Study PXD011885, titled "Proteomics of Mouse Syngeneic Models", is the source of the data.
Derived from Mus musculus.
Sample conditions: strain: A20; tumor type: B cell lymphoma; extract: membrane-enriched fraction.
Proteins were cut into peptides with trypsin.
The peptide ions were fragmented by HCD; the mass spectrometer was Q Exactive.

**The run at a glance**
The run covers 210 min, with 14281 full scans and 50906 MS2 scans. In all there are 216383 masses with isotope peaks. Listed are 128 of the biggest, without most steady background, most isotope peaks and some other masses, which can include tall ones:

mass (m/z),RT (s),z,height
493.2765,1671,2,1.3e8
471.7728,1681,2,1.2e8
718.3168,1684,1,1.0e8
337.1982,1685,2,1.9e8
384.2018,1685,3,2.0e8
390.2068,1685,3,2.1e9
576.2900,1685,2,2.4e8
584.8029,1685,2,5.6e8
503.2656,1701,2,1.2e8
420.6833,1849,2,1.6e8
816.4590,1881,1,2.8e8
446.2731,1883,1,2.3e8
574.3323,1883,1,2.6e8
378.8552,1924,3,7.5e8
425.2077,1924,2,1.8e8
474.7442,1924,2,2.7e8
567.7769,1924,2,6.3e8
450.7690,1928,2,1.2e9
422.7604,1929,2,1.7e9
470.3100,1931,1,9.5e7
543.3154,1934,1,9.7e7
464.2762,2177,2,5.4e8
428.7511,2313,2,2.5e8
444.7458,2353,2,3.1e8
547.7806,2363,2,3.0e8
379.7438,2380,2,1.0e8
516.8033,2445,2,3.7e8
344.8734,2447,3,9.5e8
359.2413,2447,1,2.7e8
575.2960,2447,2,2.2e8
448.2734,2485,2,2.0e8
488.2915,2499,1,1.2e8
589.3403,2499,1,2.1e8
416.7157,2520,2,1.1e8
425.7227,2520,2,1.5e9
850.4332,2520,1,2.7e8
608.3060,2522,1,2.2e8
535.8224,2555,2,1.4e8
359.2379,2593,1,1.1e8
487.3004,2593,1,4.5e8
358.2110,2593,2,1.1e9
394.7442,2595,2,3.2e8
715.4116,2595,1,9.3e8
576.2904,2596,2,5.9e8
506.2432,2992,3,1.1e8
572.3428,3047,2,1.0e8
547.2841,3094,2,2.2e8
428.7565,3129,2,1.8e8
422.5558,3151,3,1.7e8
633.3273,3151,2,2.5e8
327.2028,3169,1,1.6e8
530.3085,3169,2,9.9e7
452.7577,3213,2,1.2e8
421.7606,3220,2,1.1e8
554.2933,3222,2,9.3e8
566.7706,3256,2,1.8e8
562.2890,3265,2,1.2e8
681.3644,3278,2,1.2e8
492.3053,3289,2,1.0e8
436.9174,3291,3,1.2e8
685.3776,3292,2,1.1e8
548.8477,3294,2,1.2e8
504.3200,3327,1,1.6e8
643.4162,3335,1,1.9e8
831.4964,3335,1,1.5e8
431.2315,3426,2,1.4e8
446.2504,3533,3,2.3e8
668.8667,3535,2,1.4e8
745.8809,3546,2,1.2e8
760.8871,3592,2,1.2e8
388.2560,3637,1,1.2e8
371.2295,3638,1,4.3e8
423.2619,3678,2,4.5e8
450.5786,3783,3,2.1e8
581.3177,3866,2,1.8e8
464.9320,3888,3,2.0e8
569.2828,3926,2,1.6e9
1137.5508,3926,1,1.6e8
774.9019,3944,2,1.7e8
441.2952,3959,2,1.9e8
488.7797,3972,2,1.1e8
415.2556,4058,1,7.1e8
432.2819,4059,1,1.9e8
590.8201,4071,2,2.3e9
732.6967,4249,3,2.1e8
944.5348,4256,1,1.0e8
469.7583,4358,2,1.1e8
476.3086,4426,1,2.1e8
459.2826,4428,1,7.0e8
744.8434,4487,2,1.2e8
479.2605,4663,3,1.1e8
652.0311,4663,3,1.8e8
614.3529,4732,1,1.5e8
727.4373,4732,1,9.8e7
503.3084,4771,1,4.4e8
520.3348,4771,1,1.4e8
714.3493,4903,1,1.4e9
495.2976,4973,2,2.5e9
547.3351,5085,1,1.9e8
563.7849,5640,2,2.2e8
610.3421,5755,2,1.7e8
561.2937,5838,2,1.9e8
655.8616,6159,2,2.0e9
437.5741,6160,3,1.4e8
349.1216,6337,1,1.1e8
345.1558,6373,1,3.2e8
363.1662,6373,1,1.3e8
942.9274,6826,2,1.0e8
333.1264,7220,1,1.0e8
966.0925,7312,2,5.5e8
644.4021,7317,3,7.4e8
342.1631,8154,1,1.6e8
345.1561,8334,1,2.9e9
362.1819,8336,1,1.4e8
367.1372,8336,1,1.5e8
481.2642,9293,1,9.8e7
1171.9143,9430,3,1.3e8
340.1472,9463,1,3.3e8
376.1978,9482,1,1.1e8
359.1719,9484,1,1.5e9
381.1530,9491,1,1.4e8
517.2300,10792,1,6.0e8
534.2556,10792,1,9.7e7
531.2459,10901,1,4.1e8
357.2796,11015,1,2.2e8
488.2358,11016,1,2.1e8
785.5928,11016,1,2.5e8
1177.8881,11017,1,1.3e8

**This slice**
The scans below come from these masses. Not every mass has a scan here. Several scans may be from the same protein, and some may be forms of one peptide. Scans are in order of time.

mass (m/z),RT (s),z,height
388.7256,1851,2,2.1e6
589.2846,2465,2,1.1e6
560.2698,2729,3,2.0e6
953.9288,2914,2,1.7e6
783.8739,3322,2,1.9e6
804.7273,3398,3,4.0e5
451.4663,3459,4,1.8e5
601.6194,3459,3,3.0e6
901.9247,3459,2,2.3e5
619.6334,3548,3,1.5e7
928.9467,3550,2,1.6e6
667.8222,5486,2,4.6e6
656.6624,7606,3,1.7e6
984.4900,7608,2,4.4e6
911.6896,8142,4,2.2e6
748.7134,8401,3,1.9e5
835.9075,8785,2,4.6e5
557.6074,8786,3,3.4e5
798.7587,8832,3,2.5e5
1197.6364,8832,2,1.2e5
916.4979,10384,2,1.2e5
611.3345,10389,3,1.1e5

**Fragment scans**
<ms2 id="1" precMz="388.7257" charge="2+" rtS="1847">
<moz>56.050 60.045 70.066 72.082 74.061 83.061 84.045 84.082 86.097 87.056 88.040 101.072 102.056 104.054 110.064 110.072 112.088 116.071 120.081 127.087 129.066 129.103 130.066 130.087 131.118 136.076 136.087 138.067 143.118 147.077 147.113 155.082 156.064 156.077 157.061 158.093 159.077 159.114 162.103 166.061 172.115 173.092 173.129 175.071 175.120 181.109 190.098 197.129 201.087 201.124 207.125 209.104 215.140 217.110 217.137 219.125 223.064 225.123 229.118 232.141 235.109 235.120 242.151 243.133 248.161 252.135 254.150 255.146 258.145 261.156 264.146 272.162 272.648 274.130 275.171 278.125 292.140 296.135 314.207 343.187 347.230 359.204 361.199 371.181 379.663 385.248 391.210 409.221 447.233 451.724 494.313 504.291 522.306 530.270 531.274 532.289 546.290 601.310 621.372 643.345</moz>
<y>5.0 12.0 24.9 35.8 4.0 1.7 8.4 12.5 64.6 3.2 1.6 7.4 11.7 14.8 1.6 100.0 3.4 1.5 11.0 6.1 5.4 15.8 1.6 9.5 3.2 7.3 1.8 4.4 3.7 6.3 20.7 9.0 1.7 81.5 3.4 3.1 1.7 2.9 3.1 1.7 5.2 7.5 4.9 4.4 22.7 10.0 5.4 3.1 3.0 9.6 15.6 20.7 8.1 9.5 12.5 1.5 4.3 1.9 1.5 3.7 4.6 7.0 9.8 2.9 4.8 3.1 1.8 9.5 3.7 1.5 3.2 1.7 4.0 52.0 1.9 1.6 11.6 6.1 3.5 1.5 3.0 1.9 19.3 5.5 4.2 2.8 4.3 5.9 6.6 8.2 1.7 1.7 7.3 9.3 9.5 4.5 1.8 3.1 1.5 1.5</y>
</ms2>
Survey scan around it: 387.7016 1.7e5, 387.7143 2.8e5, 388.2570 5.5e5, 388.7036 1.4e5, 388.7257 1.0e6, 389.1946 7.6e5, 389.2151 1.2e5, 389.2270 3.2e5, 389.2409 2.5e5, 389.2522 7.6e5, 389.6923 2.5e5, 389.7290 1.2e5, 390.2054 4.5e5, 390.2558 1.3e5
Match: HASILVH, probability 90%
Protein: Receptor-type tyrosine-protein phosphatase C (Ptprc, P06800)
Peak labels:
| m/z | ion |
|---|---|
| 156.077 | y1 |
| 255.146 | y2 |
| 209.104 | b2 |
| 296.135 | b3 |
| 409.221 | b4 |
| 522.306 | b5 |
| 621.372 | b6 |
| 138.067 | y1-H2O |
| 278.125 | b3-H2O |
| 391.210 | b4-H2O |
| 504.291 | b5-H2O |
| 181.109 | a2 |
| 494.313 | a5 |
| 254.150 | internal ASI-H2O |
| 272.162 | internal ASI |
| 314.207 | internal SIL |
| 385.248 | internal ASIL |
| 60.045 | imm S |
| 72.082 | imm V |
| 86.097 | imm L/I |
| 110.072 | imm H |

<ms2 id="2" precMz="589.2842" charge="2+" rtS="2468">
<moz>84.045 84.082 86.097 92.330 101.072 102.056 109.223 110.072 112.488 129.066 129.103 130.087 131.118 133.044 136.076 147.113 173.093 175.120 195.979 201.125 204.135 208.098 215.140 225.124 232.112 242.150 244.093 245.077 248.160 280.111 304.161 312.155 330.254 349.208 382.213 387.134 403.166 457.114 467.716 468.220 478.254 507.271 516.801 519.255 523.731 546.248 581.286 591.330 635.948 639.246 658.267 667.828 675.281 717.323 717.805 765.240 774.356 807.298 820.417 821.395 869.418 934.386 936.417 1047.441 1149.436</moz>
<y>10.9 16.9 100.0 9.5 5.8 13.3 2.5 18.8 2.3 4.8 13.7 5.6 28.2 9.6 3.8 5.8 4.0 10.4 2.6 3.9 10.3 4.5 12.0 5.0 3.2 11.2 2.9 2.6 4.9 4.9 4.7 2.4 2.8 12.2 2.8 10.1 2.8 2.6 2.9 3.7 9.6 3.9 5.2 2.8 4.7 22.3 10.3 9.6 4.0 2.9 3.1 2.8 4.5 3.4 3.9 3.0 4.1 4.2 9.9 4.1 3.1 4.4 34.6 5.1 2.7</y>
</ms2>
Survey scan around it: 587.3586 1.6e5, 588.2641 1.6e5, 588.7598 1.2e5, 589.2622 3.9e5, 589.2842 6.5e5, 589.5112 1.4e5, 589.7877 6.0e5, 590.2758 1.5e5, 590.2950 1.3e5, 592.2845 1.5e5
Match: LQDDDIETTK, probability 99%
Protein: Nuclear pore complex protein Nup85 (Nup85, Q8R480)
Peak labels:
| m/z | ion |
|---|---|
| 147.113 | y1 |
| 248.160 | y2 |
| 349.208 | y3 |
| 478.254 | y4 |
| 591.330 | y5 |
| 821.395 | y7 |
| 936.417 | y8 |
| 242.150 | b2 |
| 129.103 | y1-H2O |
| 130.087 | y1-NH3 |
| 1047.441 | y9-NH3 |
| 523.731 | y9-H2O++ |
| 225.124 | b2-NH3 |
| 84.045 | imm E-H2O |
| 84.082 | imm K-NH3 |
| 86.097 | imm L/I |
| 101.072 | imm Q |
| 102.056 | imm E |
Probable co-eluting peptide: LEC[+57.0215]VEPNC[+57.0215]R (2+, m/z 588.76): y1 175.120, b3 403.166, y4 546.248, y6 774.356, y7 934.386

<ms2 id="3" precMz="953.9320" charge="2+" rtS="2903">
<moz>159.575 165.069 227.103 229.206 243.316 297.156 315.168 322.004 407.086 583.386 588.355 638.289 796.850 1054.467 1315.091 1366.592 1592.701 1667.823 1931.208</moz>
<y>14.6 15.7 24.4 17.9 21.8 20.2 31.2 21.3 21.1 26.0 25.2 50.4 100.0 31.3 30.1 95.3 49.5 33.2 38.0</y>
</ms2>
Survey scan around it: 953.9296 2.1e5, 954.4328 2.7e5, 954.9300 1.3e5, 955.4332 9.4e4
Match: GVGTPEPTNSAEEPEHAAN, probability 60%
Protein: Receptor-type tyrosine-protein phosphatase C (Ptprc, P06800), if the peptide is right
Peak labels:
| m/z | ion |
|---|---|
| 638.289 | y6 |
| 1592.701 | y15 |
| 796.850 | y15++ |
| 315.168 | b4 |
| 1366.592 | b14 |
| 297.156 | b4-H2O |
| 227.103 | internal PE |

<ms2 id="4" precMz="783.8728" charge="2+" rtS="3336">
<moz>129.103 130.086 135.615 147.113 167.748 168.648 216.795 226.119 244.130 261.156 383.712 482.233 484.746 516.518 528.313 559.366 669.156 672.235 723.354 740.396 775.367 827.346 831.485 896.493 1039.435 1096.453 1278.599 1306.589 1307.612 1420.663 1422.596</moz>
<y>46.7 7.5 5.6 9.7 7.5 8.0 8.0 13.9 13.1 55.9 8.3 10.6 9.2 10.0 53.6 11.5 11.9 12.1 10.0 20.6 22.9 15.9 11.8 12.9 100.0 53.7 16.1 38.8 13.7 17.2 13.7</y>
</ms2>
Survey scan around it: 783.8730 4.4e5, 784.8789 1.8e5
Match: [-17.0265]-QDANC[+57.0215]VRPDGPLNK, probability 90%
Protein: Receptor-type tyrosine-protein phosphatase C (Ptprc, P06800)
Peak labels:
| m/z | ion |
|---|---|
| 147.113 | y1 |
| 261.156 | y2 |
| 528.313 | y5 |
| 740.396 | y7 |
| 896.493 | y8 |
| 827.346 | b7 |
| 1039.435 | b9 |
| 1096.453 | b10 |
| 1306.589 | b12 |
| 129.103 | y1-H2O |
| 130.086 | y1-NH3 |
| 244.130 | y2-NH3 |
| 1278.599 | a12 |
| 775.367 | precursor-NH3++ |

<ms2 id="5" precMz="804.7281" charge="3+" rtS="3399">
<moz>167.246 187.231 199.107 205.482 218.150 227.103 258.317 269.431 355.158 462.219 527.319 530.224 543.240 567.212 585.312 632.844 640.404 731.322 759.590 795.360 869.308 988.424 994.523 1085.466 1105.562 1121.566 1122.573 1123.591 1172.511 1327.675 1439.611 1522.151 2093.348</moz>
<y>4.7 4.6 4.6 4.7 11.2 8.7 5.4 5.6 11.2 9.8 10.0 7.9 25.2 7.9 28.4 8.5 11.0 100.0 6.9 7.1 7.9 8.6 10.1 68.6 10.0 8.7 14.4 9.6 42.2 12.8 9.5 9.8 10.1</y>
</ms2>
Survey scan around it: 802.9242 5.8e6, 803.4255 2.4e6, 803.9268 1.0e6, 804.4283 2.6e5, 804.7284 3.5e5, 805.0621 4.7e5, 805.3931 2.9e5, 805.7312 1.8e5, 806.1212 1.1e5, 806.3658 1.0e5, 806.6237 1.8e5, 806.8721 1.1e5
Match: KEGVILTNENAASPEQPGDEDAK, probability 90%
Protein: RNA cytosine C(5)-methyltransferase NSUN2 (Nsun2, Q1HFZ0)
Peak labels:
| m/z | ion |
|---|---|
| 218.150 | y2 |
| 462.219 | y4 |
| 731.322 | y7 |
| 988.424 | y9 |
| 1085.466 | y10 |
| 543.240 | y10++ |
| 1172.511 | y11 |
| 527.319 | b5 |
| 640.404 | b6 |
| 585.312 | b11++ |
| 1327.675 | b13 |
| 199.107 | b4-NH3++ |
| 227.103 | internal PE |

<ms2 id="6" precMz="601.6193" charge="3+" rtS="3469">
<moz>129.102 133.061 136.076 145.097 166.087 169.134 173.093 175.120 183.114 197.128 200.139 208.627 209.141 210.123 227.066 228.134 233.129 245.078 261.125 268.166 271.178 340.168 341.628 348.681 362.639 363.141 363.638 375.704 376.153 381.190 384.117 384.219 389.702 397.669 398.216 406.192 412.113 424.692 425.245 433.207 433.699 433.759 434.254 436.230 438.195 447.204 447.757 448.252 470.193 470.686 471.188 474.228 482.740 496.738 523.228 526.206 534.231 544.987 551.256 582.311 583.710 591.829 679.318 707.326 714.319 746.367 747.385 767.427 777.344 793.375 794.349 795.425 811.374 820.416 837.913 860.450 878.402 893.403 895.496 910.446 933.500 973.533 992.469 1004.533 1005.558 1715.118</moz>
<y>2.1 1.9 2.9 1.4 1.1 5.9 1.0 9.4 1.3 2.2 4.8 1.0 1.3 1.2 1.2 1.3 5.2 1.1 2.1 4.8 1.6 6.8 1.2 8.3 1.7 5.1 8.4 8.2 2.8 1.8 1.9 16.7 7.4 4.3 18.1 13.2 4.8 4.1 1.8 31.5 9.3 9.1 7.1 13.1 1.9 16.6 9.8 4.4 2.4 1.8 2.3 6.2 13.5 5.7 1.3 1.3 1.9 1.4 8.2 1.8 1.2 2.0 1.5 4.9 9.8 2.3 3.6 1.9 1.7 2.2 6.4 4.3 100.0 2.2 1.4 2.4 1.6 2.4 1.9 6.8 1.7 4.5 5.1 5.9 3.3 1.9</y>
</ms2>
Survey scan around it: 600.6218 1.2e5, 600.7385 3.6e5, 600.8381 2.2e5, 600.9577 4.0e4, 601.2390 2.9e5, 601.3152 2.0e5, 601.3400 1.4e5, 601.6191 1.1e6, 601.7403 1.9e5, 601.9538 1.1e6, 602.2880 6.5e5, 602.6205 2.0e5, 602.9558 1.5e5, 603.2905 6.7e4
Match: KNRNS[+79.9663]NVVPYDFNR, probability 95%
Protein: Receptor-type tyrosine-protein phosphatase C (Ptprc, P06800)
Peak labels:
| m/z | ion |
|---|---|
| 175.120 | y1 |
| 436.230 | y3 |
| 551.256 | y4 |
| 714.319 | y5 |
| 811.374 | y6 |
| 406.192 | y6++ |
| 910.446 | y7 |
| 397.669 | b6++ |
| 893.403 | b7 |
| 447.204 | b7++ |
| 992.469 | b8 |
| 496.738 | b8++ |
| 534.231 | y4-NH3 |
| 794.349 | y6-NH3 |
| 582.311 | b5-H3PO4 |
| 348.681 | b6-H3PO4++ |
| 795.425 | b7-H3PO4 |
| 398.216 | b7-H3PO4++ |
| 438.195 | b7-H2O++ |
| 169.134 | internal VP-CO |
| 197.128 | internal VP |
| 233.129 | internal PY-CO |
| 261.125 | internal PY |
| 376.153 | internal PYD |
| 136.076 | imm Y |

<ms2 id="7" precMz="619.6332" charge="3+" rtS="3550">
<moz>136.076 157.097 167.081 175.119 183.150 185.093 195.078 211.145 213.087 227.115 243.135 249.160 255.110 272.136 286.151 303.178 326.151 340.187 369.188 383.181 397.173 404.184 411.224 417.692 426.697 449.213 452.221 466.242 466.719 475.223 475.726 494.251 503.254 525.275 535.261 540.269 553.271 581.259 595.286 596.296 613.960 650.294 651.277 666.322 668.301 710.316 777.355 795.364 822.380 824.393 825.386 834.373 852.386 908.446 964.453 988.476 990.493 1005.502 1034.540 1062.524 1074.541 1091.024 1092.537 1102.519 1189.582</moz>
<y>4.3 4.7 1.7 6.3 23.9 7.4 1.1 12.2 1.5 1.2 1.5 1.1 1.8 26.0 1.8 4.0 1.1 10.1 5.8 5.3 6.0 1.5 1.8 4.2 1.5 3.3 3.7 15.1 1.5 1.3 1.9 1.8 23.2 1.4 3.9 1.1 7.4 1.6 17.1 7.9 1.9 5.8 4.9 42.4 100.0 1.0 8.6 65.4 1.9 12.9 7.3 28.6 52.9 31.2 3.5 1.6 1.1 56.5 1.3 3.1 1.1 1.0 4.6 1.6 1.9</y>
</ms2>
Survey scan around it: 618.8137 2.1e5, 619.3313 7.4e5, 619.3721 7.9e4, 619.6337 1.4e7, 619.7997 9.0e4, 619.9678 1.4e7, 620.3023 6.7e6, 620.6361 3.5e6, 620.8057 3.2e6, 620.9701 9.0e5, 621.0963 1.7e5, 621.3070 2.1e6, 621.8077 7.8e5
Match: RDPPSDPSPLEAEYQR, probability 99%
Protein: Receptor-type tyrosine-protein phosphatase C (Ptprc, P06800)
Peak labels:
| m/z | ion |
|---|---|
| 175.119 | y1 |
| 303.178 | y2 |
| 595.286 | y4 |
| 666.322 | y5 |
| 795.364 | y6 |
| 908.446 | y7 |
| 1005.502 | y8 |
| 503.254 | y8++ |
| 1092.537 | y9 |
| 1189.582 | y10 |
| 272.136 | b2 |
| 369.188 | b3 |
| 466.242 | b4 |
| 553.271 | b5 |
| 668.301 | b6 |
| 383.181 | b7++ |
| 852.386 | b8 |
| 426.697 | b8++ |
| 475.223 | b9++ |
| 1062.524 | b10 |
| 286.151 | y2-NH3 |
| 777.355 | y6-H2O |
| 988.476 | y8-NH3 |
| 494.251 | y8-H2O++ |
| 255.110 | b2-NH3 |
| 449.213 | b4-NH3 |
| 535.261 | b5-H2O |
| 650.294 | b6-H2O |
| 651.277 | b6-NH3 |
| 834.373 | b8-H2O |
| 417.692 | b8-H2O++ |
| 824.393 | a8 |
| 613.960 | precursor-NH3+++ |
| 157.097 | internal PS-CO |
| 167.081 | internal PS-H2O |
| 183.150 | internal PL-CO |
| 185.093 | internal PS |
| 211.145 | internal PL |
| 213.087 | internal DP |
| 243.135 | internal LE |
| 340.187 | internal PLE |
| 397.173 | internal DPPS |
| 411.224 | internal PLEA |
| 540.269 | internal PLEAE |
| 581.259 | internal PPSDPS |
| 136.076 | imm Y |

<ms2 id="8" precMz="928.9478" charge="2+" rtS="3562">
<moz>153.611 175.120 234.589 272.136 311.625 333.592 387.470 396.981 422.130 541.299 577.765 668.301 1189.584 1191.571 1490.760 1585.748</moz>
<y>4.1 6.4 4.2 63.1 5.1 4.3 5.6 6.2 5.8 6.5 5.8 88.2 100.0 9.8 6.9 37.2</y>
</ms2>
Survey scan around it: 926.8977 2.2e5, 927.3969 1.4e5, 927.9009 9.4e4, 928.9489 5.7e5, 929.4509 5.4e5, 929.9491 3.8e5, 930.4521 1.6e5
Same neutral mass as scan 7, in a different charge state and at about the same time. The peaks in common include that scan's b2, b6, y1 and y10.
Match: RDPPSDPSPLEAEYQR, probability 90%
Protein: Receptor-type tyrosine-protein phosphatase C (Ptprc, P06800)
Peak labels:
| m/z | ion |
|---|---|
| 175.120 | y1 |
| 1189.584 | y10 |
| 1585.748 | y14 |
| 272.136 | b2 |
| 668.301 | b6 |
| 1191.571 | b11 |

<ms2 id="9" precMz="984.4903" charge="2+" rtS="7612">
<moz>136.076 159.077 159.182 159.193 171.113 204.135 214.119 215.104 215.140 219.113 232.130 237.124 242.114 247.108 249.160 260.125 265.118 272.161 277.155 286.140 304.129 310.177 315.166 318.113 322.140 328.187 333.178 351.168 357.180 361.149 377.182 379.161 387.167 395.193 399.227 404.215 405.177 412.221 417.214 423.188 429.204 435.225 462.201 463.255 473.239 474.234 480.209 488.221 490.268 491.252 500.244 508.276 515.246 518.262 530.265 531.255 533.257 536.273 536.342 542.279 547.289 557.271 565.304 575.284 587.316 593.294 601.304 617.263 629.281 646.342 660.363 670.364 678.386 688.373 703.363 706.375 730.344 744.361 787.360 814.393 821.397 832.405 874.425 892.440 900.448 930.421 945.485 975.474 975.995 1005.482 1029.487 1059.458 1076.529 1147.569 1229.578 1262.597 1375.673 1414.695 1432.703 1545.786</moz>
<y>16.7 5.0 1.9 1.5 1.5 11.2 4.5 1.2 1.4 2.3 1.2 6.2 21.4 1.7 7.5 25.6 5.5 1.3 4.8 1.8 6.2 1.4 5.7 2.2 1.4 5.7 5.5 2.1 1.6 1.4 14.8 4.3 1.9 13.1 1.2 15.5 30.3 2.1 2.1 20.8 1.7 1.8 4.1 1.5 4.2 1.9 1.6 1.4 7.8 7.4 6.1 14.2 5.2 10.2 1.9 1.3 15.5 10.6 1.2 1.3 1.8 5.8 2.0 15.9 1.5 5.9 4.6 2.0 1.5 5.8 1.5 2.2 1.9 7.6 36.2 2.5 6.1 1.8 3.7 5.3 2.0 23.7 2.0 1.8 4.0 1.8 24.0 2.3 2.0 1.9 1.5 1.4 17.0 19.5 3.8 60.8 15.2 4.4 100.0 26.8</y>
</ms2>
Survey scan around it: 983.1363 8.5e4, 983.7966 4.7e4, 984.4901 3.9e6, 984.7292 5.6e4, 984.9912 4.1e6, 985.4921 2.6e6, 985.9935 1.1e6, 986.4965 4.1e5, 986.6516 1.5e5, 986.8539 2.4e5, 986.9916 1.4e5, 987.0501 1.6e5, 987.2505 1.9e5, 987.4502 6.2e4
Match: TGTYIGIDAMLEGLEAEGK, probability 99%
Protein: Receptor-type tyrosine-protein phosphatase C (Ptprc, P06800)
Peak labels:
| m/z | ion |
|---|---|
| 204.135 | y2 |
| 333.178 | y3 |
| 404.215 | y4 |
| 533.257 | y5 |
| 646.342 | y6 |
| 703.363 | y7 |
| 832.405 | y8 |
| 945.485 | y9 |
| 1076.529 | y10 |
| 1147.569 | y11 |
| 1262.597 | y12 |
| 1375.673 | y13 |
| 1432.703 | y14 |
| 1545.786 | y15 |
| 159.077 | b2 |
| 260.125 | b3 |
| 423.188 | b4 |
| 536.273 | b5 |
| 593.294 | b6 |
| 706.375 | b7 |
| 821.397 | b8 |
| 892.440 | b9 |
| 315.166 | y3-H2O |
| 515.246 | y5-H2O |
| 814.393 | y8-H2O |
| 1414.695 | y14-H2O |
| 242.114 | b3-H2O |
| 405.177 | b4-H2O |
| 518.262 | b5-H2O |
| 575.284 | b6-H2O |
| 688.373 | b7-H2O |
| 874.425 | b9-H2O |
| 1005.482 | b10-H2O |
| 232.130 | a3 |
| 395.193 | a4 |
| 508.276 | a5 |
| 678.386 | a7 |
| 975.474 | precursor-H2O++ |
| 171.113 | internal IG |
| 237.124 | internal TY-CO |
| 247.108 | internal TY-H2O |
| 249.160 | internal YI-CO |
| 265.118 | internal TY |
| 277.155 | internal YI |
| 286.140 | internal GID |
| 304.129 | internal GTY-H2O |
| 318.113 | internal DAM |
| 322.140 | internal GTY |
| 357.180 | internal GIDA |
| 399.227 | internal IGID |
| 435.225 | internal GTYI |
| 136.076 | imm Y |

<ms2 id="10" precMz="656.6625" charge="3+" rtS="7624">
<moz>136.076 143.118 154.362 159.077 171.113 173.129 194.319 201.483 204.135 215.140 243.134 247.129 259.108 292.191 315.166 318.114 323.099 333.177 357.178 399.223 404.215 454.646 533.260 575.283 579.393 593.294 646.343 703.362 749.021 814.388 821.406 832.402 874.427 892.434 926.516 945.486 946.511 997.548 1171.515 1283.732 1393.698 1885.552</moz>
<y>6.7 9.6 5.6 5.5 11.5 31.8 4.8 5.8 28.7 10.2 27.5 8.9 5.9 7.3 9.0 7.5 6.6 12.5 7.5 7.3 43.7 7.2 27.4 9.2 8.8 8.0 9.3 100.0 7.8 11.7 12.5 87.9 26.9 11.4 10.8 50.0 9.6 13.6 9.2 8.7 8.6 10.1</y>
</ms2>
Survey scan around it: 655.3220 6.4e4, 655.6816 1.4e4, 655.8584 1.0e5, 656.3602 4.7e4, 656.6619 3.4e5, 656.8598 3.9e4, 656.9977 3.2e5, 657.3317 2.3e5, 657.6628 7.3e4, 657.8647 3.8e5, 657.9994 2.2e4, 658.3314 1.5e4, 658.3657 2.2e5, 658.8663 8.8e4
Same neutral mass as scan 9, at another charge and at about the same time. Recurring here: that scan's y2, y3, y4, y5, y6, y7, y8 and y9.
Match: TGTYIGIDAMLEGLEAEGK, probability 99%
Protein: Receptor-type tyrosine-protein phosphatase C (Ptprc, P06800)
Peak labels:
| m/z | ion |
|---|---|
| 204.135 | y2 |
| 333.177 | y3 |
| 404.215 | y4 |
| 533.260 | y5 |
| 646.343 | y6 |
| 703.362 | y7 |
| 832.402 | y8 |
| 945.486 | y9 |
| 159.077 | b2 |
| 593.294 | b6 |
| 821.406 | b8 |
| 892.434 | b9 |
| 315.166 | y3-H2O |
| 814.388 | y8-H2O |
| 575.283 | b6-H2O |
| 874.427 | b9-H2O |
| 143.118 | internal IG-CO |
| 171.113 | internal IG |
| 215.140 | internal LE-CO |
| 243.134 | internal LE |
| 318.114 | internal DAM |
| 357.178 | internal GIDA |
| 399.223 | internal IGID |
| 136.076 | imm Y |

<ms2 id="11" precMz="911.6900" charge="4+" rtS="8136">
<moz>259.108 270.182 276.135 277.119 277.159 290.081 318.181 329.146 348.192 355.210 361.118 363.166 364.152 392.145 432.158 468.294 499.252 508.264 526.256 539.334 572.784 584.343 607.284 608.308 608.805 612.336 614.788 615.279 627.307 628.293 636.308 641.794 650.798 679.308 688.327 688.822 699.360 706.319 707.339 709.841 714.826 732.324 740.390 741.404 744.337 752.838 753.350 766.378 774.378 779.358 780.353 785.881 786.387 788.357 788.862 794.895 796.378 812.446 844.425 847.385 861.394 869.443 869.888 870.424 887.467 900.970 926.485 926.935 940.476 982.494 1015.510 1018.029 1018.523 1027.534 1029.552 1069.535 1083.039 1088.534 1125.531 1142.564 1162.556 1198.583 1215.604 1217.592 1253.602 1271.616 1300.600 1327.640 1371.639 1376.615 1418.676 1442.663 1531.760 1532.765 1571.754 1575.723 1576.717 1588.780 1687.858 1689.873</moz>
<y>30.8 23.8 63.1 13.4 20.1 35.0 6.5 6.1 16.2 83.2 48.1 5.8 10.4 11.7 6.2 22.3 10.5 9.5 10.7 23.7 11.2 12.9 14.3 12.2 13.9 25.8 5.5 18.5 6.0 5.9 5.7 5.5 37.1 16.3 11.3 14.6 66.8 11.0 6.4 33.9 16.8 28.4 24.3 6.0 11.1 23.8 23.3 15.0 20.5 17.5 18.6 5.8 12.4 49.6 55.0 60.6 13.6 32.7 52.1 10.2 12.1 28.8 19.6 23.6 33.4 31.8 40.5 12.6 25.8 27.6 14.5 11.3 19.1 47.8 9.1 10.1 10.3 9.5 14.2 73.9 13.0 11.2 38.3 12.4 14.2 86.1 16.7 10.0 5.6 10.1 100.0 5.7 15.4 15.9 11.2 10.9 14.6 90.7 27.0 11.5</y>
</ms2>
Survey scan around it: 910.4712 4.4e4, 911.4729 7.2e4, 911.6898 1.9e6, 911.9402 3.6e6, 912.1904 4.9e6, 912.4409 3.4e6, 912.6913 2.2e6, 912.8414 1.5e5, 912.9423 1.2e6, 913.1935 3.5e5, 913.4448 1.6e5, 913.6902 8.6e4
Match: QIQEEITGN[+0.9840]TEALSGRHERDAFDTLFDHAPDK picked at isotope +2, probability 20%; or QIQEEITGNTEALSGRHERDAFDTLFDHAPDK picked at isotope +3, probability 20%
The extra dalton could be deamidation or an isotope peak.
Protein: Alpha-parvin (Parva, Q9EPC1), if the peptide is right
Peak labels under the best match:
| m/z | ion |
|---|---|
| 688.822 | y12++ |
| 499.252 | b4 |
| 628.293 | b5 |
| 1442.663 | y26-NH3++ |

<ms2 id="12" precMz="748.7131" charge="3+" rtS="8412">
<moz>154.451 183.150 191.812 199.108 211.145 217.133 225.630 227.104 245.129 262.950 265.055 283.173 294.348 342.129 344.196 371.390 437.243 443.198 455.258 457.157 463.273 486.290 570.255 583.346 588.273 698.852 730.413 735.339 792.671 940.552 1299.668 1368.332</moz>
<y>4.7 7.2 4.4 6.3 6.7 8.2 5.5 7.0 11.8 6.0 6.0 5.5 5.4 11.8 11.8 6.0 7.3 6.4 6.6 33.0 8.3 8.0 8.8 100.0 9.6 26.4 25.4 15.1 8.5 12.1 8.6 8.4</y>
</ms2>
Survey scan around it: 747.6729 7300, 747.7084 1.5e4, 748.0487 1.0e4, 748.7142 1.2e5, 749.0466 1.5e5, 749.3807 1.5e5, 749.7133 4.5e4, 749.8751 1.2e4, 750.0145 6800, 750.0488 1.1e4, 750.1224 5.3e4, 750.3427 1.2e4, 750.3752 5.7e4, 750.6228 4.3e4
Match: EDPFVFIPEDDPLFPPIEK, probability 99%
Protein: RNA cytosine C(5)-methyltransferase NSUN2 (Nsun2, Q1HFZ0)
Peak labels:
| m/z | ion |
|---|---|
| 486.290 | y4 |
| 583.346 | y5 |
| 730.413 | y6 |
| 940.552 | y8 |
| 1299.668 | y11 |
| 698.852 | y12++ |
| 342.129 | b3 |
| 588.273 | b5 |
| 735.339 | b6 |
| 283.173 | y5-H2O++ |
| 570.255 | b5-H2O |
| 183.150 | internal IP-CO |
| 199.108 | internal PE-CO |
| 211.145 | internal IP |
| 217.133 | internal PF-CO |
| 227.104 | internal PE |
| 245.129 | internal PF |
| 344.196 | internal PFV |
| 437.243 | internal PPIE |
| 457.157 | internal PEDD |

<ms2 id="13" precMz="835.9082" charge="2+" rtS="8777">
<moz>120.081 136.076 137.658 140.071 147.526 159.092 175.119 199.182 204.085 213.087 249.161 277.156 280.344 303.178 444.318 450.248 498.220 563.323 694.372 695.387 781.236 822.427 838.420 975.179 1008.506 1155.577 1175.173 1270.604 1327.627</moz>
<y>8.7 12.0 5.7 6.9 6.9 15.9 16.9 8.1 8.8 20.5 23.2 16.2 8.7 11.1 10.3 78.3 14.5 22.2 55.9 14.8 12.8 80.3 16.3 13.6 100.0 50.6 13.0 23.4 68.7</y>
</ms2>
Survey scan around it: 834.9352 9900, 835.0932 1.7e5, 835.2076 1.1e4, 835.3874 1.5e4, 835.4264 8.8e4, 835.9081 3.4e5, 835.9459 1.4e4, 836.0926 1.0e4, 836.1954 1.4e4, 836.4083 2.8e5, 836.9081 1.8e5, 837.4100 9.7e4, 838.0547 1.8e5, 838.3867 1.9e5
Match: ETIGDFWQMIFQR, probability 99%
Protein: Receptor-type tyrosine-protein phosphatase C (Ptprc, P06800)
Peak labels:
| m/z | ion |
|---|---|
| 175.119 | y1 |
| 303.178 | y2 |
| 450.248 | y3 |
| 563.323 | y4 |
| 694.372 | y5 |
| 822.427 | y6 |
| 1008.506 | y7 |
| 1155.577 | y8 |
| 1270.604 | y9 |
| 1327.627 | y10 |
| 213.087 | b2-H2O |
| 498.220 | b5-H2O |
| 120.081 | imm F |
| 159.092 | imm W |

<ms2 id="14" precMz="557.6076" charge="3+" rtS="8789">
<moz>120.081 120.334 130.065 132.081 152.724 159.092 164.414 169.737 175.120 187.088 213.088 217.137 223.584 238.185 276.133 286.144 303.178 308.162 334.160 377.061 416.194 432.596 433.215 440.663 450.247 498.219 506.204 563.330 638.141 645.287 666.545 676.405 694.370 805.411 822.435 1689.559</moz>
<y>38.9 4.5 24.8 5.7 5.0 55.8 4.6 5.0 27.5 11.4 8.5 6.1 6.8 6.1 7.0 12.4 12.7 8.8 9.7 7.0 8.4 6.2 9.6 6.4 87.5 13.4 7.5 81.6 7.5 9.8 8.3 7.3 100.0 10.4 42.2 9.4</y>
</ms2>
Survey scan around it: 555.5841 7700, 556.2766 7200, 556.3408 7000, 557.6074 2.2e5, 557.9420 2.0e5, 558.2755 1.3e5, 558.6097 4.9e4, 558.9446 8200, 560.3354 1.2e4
The same neutral mass as scan 13, at another charge and at about the same time. Recurring here: scan 13's y1, y2, y3, y4, y5 and y6.
Match: ETIGDFWQMIFQR, probability 99%
Protein: Receptor-type tyrosine-protein phosphatase C (Ptprc, P06800)
Peak labels:
| m/z | ion |
|---|---|
| 175.120 | y1 |
| 303.178 | y2 |
| 450.247 | y3 |
| 563.330 | y4 |
| 694.370 | y5 |
| 822.435 | y6 |
| 433.215 | y3-NH3 |
| 805.411 | y6-NH3 |
| 213.088 | b2-H2O |
| 498.219 | b5-H2O |
| 645.287 | b6-H2O |
| 276.133 | internal FQ |
| 506.204 | internal GDFW |
| 120.081 | imm F |
| 159.092 | imm W |

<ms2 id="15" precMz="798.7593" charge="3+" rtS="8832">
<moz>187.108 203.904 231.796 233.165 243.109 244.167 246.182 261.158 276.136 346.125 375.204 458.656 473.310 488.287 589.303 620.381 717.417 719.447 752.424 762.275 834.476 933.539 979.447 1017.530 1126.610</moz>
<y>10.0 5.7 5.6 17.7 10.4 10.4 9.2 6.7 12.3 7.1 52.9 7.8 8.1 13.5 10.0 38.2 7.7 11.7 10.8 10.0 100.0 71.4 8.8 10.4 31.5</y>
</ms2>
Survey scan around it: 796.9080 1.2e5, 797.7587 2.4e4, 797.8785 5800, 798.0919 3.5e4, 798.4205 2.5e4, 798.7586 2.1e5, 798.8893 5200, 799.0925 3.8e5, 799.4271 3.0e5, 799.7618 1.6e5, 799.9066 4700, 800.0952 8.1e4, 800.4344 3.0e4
Match: LFNLLESAETEDVVDVFQVVK, probability 99%
Protein: Receptor-type tyrosine-protein phosphatase C (Ptprc, P06800)
Peak labels:
| m/z | ion |
|---|---|
| 246.182 | y2 |
| 473.310 | y4 |
| 620.381 | y5 |
| 719.447 | y6 |
| 834.476 | y7 |
| 933.539 | y8 |
| 261.158 | b2 |
| 375.204 | b3 |
| 488.287 | b4 |
| 1017.530 | b9 |
| 233.165 | a2 |
| 276.136 | internal FQ |
| 346.125 | internal TED |

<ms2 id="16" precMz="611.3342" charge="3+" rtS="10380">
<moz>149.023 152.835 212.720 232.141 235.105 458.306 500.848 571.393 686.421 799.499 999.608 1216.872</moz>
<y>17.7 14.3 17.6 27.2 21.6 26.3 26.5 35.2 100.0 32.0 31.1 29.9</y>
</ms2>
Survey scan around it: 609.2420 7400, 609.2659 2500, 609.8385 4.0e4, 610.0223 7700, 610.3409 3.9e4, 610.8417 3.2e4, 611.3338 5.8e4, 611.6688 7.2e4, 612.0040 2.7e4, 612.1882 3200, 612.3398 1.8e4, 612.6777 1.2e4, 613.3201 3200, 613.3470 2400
Match: SSALDDPFSILDLLLGR, probability 90%
Protein: HCLS1-associated protein X-1 (Hax1, O35387)
Peak labels:
| m/z | ion |
|---|---|
| 232.141 | y2 |
| 458.306 | y4 |
| 571.393 | y5 |
| 686.421 | y6 |
| 799.499 | y7 |
| 999.608 | y9 |
| 235.105 | internal FS |

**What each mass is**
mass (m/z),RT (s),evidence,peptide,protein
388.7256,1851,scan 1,HASILVH,Ptprc
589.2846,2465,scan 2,LQDDDIETTK,Nup85
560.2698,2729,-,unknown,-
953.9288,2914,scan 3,GVGTPEPTNSAEEPEHAAN (uncertain),"Ptprc, if the peptide is right"
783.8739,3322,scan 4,[-17.0265]-QDANC[+57.0215]VRPDGPLNK,Ptprc
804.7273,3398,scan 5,KEGVILTNENAASPEQPGDEDAK,Nsun2
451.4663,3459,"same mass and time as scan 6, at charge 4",KNRNS[+79.9663]NVVPYDFNR,Ptprc
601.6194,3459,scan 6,KNRNS[+79.9663]NVVPYDFNR,Ptprc
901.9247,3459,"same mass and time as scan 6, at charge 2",KNRNS[+79.9663]NVVPYDFNR,Ptprc
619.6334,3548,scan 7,RDPPSDPSPLEAEYQR,Ptprc
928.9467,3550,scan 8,RDPPSDPSPLEAEYQR,Ptprc
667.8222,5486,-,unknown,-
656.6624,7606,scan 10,TGTYIGIDAMLEGLEAEGK,Ptprc
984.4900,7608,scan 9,TGTYIGIDAMLEGLEAEGK,Ptprc
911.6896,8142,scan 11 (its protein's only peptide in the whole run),QIQEEITGN[+0.9840]TEALSGRHERDAFDTLFDHAPDK picked at isotope +2 (only a guess),"Parva, if the peptide is right (rests on one peptide)"
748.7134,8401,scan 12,EDPFVFIPEDDPLFPPIEK,Nsun2
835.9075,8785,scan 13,ETIGDFWQMIFQR,Ptprc
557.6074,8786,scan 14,ETIGDFWQMIFQR,Ptprc
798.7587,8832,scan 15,LFNLLESAETEDVVDVFQVVK,Ptprc
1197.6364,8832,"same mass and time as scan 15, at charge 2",LFNLLESAETEDVVDVFQVVK,Ptprc
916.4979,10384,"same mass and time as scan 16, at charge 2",SSALDDPFSILDLLLGR,Hax1
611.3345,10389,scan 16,SSALDDPFSILDLLLGR,Hax1

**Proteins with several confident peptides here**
- Scans 1, 4, 6, 7, 8, 9, 10, 13, 14 and 15: 7 peptides of Receptor-type tyrosine-protein phosphatase C (Ptprc, P06800). These scans cover residues 849-867, 924-939, 960-973, 1030-1042, 1150-1156, 1170-1190 and 1244-1257 of its 1293 residues. Scan 3 may belong here too.
- Scans 5 and 12: 2 peptides of RNA cytosine C(5)-methyltransferase NSUN2 (Nsun2, Q1HFZ0). These scans cover residues 516-534 and 711-733 of its 757 residues.